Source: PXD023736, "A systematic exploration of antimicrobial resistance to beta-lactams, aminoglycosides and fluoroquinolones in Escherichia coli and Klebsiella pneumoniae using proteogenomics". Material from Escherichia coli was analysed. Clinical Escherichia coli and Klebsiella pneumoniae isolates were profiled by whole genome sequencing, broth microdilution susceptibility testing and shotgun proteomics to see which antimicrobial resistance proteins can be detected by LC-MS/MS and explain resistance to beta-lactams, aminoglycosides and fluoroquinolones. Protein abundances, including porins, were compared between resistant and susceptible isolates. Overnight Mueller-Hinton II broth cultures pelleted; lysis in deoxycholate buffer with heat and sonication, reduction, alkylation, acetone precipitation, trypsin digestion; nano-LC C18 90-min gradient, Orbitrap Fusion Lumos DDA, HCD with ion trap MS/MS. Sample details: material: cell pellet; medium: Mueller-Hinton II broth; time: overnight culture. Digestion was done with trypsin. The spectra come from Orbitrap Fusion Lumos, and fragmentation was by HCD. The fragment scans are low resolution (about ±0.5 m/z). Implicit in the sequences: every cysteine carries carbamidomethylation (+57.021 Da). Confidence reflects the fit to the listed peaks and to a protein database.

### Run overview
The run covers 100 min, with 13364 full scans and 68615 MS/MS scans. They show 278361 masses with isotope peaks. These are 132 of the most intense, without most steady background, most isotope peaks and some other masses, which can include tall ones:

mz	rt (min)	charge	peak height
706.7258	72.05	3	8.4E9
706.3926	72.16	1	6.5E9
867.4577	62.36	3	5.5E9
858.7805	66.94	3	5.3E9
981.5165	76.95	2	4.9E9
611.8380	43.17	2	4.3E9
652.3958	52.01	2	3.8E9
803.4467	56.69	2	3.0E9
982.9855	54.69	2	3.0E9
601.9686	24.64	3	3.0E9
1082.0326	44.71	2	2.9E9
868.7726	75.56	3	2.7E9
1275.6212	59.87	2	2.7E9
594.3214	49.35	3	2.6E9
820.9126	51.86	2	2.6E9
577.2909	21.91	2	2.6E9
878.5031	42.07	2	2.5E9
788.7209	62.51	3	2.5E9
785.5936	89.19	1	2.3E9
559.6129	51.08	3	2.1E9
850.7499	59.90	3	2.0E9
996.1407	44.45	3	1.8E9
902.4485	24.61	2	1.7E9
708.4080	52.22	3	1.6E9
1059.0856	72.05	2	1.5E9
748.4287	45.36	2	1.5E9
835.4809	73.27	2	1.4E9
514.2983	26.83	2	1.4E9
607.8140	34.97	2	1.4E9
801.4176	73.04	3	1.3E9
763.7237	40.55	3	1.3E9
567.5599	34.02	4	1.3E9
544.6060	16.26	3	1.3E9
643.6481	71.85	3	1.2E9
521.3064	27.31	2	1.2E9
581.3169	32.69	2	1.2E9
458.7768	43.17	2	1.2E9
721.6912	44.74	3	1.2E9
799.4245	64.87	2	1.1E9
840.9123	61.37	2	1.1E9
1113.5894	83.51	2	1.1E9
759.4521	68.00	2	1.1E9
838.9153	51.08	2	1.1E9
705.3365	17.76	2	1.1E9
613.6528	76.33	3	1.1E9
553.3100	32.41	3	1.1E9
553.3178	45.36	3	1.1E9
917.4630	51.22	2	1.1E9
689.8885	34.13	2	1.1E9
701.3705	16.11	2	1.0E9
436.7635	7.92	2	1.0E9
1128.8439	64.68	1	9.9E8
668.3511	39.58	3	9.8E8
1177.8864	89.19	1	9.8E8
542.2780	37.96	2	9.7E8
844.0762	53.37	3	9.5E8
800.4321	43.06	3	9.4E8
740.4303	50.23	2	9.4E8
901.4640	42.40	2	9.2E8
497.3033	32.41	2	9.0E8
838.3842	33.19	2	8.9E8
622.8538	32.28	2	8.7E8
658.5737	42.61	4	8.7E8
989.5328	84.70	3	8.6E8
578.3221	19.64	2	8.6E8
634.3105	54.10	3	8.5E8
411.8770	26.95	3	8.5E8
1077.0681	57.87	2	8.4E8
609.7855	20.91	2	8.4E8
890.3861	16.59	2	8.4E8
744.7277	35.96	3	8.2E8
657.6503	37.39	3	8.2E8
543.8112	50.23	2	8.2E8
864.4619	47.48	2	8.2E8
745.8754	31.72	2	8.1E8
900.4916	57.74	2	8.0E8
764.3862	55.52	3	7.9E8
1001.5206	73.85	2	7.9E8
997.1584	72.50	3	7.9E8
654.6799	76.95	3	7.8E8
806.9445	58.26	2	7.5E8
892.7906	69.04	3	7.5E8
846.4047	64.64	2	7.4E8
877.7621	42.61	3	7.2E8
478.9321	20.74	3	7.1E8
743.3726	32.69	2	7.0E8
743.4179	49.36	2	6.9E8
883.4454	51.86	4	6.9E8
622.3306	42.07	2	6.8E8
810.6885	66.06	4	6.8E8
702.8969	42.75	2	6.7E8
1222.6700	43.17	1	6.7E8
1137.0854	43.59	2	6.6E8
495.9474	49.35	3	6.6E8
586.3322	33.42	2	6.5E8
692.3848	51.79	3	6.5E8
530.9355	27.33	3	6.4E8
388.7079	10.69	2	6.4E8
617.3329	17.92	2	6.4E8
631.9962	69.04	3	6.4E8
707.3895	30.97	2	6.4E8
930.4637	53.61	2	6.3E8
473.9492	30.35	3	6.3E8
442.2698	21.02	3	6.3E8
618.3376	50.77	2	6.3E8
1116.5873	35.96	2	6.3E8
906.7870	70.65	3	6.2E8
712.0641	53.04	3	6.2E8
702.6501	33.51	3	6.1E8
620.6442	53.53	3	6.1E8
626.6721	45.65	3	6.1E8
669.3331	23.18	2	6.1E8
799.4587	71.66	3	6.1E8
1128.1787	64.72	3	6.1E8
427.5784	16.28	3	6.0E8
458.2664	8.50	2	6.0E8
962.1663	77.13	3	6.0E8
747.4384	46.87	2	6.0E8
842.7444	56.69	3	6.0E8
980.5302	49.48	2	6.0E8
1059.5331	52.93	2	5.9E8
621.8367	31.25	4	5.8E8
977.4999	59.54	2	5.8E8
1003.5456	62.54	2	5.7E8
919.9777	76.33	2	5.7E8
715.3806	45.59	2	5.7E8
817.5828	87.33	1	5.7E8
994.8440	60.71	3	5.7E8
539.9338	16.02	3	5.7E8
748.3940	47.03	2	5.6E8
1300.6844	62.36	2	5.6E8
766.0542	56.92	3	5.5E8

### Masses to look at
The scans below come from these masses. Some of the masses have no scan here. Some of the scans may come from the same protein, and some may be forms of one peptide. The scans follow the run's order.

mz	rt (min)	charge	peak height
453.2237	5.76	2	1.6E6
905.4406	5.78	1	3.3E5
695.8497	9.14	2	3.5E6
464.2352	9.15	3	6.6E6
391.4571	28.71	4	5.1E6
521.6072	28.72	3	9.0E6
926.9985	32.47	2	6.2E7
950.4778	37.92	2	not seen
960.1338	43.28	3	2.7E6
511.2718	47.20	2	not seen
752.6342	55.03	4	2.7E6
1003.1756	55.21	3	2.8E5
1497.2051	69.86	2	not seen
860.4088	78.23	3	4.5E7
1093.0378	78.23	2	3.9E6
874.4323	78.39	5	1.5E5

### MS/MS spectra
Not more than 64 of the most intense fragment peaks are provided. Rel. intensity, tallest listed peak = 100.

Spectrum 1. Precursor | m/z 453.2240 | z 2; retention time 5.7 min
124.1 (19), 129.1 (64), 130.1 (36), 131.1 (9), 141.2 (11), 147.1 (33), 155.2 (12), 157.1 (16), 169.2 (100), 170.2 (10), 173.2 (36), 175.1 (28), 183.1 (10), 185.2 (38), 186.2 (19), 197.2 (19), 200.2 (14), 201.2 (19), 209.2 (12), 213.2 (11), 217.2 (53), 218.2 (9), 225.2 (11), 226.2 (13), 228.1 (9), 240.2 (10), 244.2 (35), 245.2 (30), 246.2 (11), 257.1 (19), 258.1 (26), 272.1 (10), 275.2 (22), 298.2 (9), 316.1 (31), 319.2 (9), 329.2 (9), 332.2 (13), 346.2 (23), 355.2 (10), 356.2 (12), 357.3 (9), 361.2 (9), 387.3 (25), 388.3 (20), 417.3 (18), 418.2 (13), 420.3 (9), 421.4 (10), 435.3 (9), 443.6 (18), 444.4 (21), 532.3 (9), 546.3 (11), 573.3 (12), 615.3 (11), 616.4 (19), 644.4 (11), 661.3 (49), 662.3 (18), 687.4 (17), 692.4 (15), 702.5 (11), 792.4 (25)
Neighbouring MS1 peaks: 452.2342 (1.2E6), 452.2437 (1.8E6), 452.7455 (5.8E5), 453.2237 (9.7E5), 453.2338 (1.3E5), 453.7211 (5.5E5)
Peaks accounted for:
147.1: y1
275.2: y2
346.2: y3
417.3: y4
209.2: y4^2
546.3: y5
661.3: y6
792.4: y7
245.2: b2
129.1: y1-H2O
257.1: y2-H2O
258.1: y2-NH3
329.2: y3-NH3
644.4: y6-NH3
217.2: a2
332.2: a3
444.4: precursor-H2O^2
662.3: y6+i
First choice: LMDEAAQK
Match confidence: very high

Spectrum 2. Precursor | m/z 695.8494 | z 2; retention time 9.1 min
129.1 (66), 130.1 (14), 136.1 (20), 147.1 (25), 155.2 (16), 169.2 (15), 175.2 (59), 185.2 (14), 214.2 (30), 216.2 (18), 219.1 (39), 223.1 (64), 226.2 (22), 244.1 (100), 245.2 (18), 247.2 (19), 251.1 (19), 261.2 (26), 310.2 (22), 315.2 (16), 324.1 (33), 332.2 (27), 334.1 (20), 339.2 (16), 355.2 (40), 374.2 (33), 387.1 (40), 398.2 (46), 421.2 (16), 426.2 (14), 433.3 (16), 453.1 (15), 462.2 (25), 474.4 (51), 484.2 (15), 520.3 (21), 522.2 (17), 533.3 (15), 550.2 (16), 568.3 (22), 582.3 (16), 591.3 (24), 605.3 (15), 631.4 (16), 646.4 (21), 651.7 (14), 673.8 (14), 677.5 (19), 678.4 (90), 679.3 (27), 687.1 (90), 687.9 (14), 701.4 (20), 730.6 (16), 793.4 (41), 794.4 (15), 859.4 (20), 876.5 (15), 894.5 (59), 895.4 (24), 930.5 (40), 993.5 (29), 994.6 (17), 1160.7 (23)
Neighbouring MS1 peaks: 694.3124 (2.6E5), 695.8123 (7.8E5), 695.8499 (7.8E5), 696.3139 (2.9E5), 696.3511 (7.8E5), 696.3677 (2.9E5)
Peaks accounted for:
175.2: y1
462.2: y4
591.3: y5
374.2: y6^2
876.5: y7
474.4: y8^2
646.4: y11^2
214.2: b2
315.2: b3
332.2: y3-NH3
859.4: y7-NH3
1160.7: y10-NH3
426.2: b4-H2O
687.1: precursor-H2O^2
First choice: VNTEAERELSSR
Match confidence: very high

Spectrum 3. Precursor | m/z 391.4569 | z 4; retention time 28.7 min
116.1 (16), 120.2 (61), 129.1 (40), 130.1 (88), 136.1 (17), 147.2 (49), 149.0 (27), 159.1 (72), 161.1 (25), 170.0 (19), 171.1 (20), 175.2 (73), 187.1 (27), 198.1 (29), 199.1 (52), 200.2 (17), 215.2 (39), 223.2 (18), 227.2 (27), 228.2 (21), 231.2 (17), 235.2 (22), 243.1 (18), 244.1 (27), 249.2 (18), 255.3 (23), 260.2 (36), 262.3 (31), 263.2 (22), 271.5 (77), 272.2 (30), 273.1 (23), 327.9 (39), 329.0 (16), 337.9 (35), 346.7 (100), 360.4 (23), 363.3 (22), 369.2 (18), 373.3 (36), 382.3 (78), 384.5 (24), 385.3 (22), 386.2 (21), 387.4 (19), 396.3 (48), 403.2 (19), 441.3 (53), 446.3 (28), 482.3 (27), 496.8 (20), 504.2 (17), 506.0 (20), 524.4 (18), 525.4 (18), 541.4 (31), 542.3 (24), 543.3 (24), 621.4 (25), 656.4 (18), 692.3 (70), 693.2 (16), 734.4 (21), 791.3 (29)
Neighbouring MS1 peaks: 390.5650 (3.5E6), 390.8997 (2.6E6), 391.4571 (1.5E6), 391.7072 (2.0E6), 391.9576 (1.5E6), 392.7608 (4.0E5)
Peaks accounted for:
147.2: y1
260.2: y2
446.3: y3
692.3: b6
346.7: b6^2
791.3: b7
396.3: b7^2
373.3: b10^3
129.1: y1-H2O
543.3: y4-NH3
656.4: y5-NH3
171.1: b2-H2O
161.1: a2
159.1: W immonium
693.2: b6+i
First choice: TSNHHDVVLNWLK
Match confidence: high

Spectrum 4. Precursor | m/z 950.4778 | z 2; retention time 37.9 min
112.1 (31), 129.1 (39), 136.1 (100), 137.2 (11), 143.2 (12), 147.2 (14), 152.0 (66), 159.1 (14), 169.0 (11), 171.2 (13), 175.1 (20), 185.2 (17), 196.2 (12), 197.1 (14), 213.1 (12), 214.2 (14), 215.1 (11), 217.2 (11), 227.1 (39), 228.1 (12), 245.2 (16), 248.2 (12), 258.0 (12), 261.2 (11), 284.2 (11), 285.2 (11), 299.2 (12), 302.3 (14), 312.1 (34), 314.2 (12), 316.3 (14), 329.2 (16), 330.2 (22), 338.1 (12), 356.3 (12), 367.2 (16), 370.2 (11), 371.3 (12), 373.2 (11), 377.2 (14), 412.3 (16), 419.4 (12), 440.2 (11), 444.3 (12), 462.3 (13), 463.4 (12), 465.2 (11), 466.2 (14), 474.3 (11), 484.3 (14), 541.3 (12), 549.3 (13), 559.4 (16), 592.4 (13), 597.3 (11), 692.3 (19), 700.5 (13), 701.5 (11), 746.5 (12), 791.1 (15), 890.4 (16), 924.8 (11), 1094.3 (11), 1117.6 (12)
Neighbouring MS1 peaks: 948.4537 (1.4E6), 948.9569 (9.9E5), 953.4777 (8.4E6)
Compared with scan 3, the neutral mass is about 337.14 Da heavier. Recurring here: that scan's b6. Moved by the same mass: scan 3's y1 to 484.3 (y4 here), y2 to 597.3 (y5 here).
Peaks accounted for:
227.1: y2
356.3: y3
484.3: y4
597.3: y5
440.2: b4
692.3: b6
890.4: b8
1117.6: b10
338.1: y3-H2O
466.2: y4-H2O
171.2: b2-H2O
412.3: a4
549.3: a5
159.1: W immonium
First choice: TSNHHDVVLNWLKEHA
Match confidence: very high

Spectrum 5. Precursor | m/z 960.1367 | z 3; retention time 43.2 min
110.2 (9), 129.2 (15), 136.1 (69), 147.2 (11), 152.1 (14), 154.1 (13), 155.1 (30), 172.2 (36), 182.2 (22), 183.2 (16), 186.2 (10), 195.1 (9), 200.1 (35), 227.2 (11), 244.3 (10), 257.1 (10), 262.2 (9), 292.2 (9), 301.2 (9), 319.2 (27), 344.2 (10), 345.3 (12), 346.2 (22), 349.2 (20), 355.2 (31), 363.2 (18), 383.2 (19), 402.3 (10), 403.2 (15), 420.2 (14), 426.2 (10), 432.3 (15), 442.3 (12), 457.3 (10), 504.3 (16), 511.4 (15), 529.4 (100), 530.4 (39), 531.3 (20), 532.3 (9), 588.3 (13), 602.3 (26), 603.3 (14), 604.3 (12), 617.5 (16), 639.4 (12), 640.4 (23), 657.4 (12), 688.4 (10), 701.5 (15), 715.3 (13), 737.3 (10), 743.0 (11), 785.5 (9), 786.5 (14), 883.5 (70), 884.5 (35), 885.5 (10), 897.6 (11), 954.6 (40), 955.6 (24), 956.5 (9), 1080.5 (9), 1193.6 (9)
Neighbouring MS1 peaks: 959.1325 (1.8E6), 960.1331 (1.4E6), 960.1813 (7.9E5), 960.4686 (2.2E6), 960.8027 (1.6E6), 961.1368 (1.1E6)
Peaks accounted for:
147.2: y1
262.2: y2
319.2: y3
432.3: y4
529.4: y5
657.4: y6
786.5: y7
883.5: y8
442.3: y8^2
954.6: y9
200.1: b2
363.2: b3
420.2: b4
129.2: y1-H2O
301.2: y3-H2O
511.4: y5-H2O
639.4: y6-H2O
640.4: y6-NH3
345.3: b3-H2O
346.2: b3-NH3
403.2: b4-NH3
602.3: b6-NH3
1080.5: b10-NH3
701.5: b13-H2O^2
897.6: b16-H2O^2
172.2: a2
182.2: b2-H2O or b3^2
402.3: b4-H2O or b8^2
785.5: b8-H2O or y14-H2O^2
110.2: H immonium
136.1: Y immonium
530.4: y5+i
603.3: b6-NH3+i
884.5: y8+i
955.6: y9+i
First choice: QAYGQALAMYHGQTYQIAPEQPLGDK
Match confidence: very high

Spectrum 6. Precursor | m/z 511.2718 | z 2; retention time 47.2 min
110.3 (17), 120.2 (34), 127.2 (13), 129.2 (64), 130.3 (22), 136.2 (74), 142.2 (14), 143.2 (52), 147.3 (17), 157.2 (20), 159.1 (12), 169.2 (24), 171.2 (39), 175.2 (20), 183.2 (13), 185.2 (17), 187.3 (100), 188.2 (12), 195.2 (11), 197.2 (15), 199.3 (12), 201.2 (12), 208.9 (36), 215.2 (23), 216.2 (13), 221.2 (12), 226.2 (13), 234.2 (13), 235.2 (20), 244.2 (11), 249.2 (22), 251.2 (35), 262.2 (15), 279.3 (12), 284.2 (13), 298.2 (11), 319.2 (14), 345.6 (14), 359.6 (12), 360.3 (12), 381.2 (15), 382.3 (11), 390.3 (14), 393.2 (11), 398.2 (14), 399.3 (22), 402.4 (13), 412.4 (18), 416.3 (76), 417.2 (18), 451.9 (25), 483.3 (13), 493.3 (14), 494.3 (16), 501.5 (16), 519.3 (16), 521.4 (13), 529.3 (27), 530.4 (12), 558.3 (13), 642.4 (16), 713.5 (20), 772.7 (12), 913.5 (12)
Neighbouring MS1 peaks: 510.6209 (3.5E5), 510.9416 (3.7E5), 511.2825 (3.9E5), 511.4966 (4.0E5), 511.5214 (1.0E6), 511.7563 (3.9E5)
Peaks accounted for: no ion series assigned
First choice: unassigned

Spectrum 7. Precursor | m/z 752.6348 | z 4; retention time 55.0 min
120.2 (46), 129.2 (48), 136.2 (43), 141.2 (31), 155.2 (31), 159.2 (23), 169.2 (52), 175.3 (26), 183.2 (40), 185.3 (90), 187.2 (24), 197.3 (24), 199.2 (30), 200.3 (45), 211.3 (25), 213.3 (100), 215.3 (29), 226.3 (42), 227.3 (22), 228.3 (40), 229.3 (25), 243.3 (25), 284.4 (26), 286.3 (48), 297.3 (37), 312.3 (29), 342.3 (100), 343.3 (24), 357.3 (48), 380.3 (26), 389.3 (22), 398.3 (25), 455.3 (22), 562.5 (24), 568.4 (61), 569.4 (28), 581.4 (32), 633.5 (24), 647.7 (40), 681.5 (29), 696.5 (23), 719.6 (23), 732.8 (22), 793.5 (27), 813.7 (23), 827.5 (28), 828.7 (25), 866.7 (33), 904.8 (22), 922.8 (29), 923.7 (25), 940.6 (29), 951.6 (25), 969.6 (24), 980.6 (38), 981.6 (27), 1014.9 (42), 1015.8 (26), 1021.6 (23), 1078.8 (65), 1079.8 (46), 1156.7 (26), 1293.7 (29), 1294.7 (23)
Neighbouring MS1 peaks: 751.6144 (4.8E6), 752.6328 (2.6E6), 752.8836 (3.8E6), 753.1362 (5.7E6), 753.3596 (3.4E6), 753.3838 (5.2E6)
Peaks accounted for:
175.3: y1
562.5: y5
633.5: y6
827.5: y8
940.6: y9
1156.7: y11
1293.7: y12
732.8: y14^2
922.8: y17^2
980.6: y18^2
1078.8: y20^2
719.6: y20^3
213.3: b2
342.3: b3
455.3: b4
312.3: b6^2
185.3: a2
120.2: F immonium
136.2: Y immonium
1294.7: y12+i
First choice: IVELPAGATPVDFAYAVHTDIGHACVGAR
Match confidence: very high

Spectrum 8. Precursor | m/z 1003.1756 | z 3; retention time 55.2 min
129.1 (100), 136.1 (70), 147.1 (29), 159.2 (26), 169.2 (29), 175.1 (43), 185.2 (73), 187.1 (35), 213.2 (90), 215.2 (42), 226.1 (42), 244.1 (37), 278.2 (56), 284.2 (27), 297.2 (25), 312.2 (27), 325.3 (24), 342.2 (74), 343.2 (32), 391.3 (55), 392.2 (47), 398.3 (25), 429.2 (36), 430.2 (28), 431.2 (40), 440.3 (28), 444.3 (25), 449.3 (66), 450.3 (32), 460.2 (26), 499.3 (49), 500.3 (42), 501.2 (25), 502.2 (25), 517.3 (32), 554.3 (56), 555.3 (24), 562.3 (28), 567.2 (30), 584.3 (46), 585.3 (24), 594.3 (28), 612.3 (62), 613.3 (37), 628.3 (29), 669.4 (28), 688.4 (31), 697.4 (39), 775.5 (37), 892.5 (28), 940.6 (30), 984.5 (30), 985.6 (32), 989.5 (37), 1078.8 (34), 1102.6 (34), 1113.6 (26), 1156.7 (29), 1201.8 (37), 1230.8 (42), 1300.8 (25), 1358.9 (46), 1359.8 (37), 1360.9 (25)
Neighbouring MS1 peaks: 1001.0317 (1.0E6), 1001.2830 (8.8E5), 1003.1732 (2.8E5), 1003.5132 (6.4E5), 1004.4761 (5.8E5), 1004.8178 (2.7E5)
The same neutral mass as scan 7, in a different charge state and at about the same time. The peaks in common include that scan's b2, b3, b6^2, y1, y5, y9, y11 and y20^2.
Peaks accounted for:
175.1: y1
562.3: y5
940.6: y9
1156.7: y11
1078.8: y20^2
213.2: b2
342.2: b3
312.2: b6^2
185.2: a2
136.1: Y immonium
First choice: IVELPAGATPVDFAYAVHTDIGHACVGAR
Match confidence: high

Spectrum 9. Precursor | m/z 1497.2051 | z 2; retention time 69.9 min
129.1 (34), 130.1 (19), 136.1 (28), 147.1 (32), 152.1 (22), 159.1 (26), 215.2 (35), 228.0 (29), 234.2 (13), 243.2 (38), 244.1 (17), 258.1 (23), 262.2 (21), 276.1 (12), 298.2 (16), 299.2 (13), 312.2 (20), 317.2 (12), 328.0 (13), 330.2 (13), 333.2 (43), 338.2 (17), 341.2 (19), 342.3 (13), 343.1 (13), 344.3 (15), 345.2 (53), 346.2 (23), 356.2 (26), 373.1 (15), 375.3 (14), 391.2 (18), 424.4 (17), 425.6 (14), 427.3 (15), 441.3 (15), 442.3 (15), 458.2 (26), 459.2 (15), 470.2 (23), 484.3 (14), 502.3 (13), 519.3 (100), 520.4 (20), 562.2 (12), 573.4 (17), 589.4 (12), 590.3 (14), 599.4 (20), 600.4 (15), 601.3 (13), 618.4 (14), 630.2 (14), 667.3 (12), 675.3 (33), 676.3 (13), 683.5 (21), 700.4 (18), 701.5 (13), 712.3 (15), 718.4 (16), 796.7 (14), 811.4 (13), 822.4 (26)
Peaks accounted for:
147.1: y1
276.1: y2
333.2: y3
519.3: y4
618.4: y5
675.3: y6
822.4: y7
243.2: b2
356.2: b3
470.2: b4
718.4: b6
129.1: y1-H2O
258.1: y2-H2O
502.3: y4-NH3
338.2: b3-H2O
599.4: b5-H2O
700.4: b6-H2O
215.2: a2
589.4: a5
159.1: W immonium
520.4: y4+i
676.3: y6+i
First choice: ELLNFTLLSDEDHQVCEQFGVWGEK
Match confidence: high

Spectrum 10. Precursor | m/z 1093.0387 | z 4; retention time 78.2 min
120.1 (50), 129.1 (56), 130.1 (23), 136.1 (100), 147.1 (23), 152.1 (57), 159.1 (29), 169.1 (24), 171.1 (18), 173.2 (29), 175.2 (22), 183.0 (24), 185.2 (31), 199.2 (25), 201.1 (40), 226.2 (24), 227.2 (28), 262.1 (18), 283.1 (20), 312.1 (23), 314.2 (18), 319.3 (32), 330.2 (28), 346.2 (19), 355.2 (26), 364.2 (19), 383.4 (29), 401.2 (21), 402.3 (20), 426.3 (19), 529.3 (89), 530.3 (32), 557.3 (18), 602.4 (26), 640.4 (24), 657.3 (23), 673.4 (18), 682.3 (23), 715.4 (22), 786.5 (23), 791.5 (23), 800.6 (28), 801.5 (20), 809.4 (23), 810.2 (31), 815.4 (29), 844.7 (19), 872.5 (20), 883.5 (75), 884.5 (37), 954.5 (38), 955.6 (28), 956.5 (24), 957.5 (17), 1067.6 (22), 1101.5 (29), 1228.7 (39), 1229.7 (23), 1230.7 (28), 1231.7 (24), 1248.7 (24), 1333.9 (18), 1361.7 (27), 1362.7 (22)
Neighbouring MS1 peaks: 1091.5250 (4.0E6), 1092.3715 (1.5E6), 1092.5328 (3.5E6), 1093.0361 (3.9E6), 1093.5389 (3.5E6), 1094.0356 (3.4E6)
Peaks accounted for:
147.1: y1
262.1: y2
319.3: y3
529.3: y5
657.3: y6
786.5: y7
883.5: y8
954.5: y9
201.1: b2
364.2: b3
1248.7: b10
1361.7: b11
809.4: b13^2
129.1: y1-H2O
640.4: y6-NH3
346.2: b3-H2O
173.2: a2
1067.6: y10 or b9-H2O
120.1: F immonium
136.1: Y immonium
530.3: y5+i
884.5: y8+i
955.6: y9+i
1362.7: b11+i
First choice: EAYFAAFREYLKQAYGQALAMYHGQTYQIAPEQPLGDK as its M+2 isotope
Match confidence: high

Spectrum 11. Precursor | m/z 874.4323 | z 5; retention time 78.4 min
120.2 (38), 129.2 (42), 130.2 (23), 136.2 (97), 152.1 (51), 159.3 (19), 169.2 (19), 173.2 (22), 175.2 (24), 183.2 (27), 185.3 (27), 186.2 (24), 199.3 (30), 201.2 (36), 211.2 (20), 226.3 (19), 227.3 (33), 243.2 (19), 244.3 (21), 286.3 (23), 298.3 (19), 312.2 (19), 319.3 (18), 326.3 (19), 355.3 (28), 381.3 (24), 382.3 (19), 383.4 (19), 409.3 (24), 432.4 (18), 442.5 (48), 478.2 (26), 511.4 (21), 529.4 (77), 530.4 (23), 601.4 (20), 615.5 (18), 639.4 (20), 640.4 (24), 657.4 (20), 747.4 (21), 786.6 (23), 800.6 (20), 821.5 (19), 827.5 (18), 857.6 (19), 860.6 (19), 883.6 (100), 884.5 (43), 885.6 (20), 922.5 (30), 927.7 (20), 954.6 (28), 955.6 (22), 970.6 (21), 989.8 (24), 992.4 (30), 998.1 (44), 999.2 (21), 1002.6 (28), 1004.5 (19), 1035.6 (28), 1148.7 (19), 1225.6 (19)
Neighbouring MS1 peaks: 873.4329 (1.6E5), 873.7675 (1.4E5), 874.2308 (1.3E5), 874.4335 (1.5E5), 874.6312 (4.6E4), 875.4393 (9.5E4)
Peaks accounted for:
319.3: y3
432.4: y4
529.4: y5
657.4: y6
786.6: y7
883.6: y8
442.5: y8^2
954.6: y9
201.2: b2
511.4: b4
800.6: b7
927.7: b24^3
970.6: b25^3
129.2: y1-H2O
244.3: y2-H2O
639.4: y6-H2O
640.4: y6-NH3
173.2: a2
120.2: F immonium
136.2: Y immonium
530.4: y5+i
884.5: y8+i
First choice: EAYFAAFREYLKQAYGQALAMYHGQTYQIAPEQPLGDK as its M+1 isotope
Match confidence: moderate

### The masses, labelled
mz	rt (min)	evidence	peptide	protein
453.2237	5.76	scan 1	LMDEAAQK	mlaC
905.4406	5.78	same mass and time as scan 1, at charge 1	LMDEAAQK	mlaC
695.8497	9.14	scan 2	VNTEAERELSSR	trxC
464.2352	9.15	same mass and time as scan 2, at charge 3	VNTEAERELSSR	trxC
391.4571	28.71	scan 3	TSNHHDVVLNWLK	bcp
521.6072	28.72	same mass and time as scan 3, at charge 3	TSNHHDVVLNWLK	bcp
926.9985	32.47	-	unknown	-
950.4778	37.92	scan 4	TSNHHDVVLNWLKEHA	bcp
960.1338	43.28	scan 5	QAYGQALAMYHGQTYQIAPEQPLGDK	mlaC
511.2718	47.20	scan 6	unknown	-
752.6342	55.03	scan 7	IVELPAGATPVDFAYAVHTDIGHACVGAR	spoT
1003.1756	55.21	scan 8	IVELPAGATPVDFAYAVHTDIGHACVGAR	spoT
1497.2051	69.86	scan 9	ELLNFTLLSDEDHQVCEQFGVWGEK	bcp
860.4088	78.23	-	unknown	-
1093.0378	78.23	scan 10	EAYFAAFREYLKQAYGQALAMYHGQTYQIAPEQPLGDK as its M+2 isotope	mlaC
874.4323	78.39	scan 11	EAYFAAFREYLKQAYGQALAMYHGQTYQIAPEQPLGDK as its M+1 isotope (uncertain)	mlaC, if the peptide is right

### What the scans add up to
- Scans 1, 5 and 10: 3 peptides of Intermembrane phospholipid transport system binding protein MlaC (mlaC, P0ADV7). These scans cover residues 30-37 and 91-128 of its 211 residues. Scan 11 may belong here too.
- Scans 3, 4 and 9: 3 peptides of Putative peroxiredoxin bcp (bcp, P0AE54). These scans cover residues 85-109 and 141-156 of its 156 residues.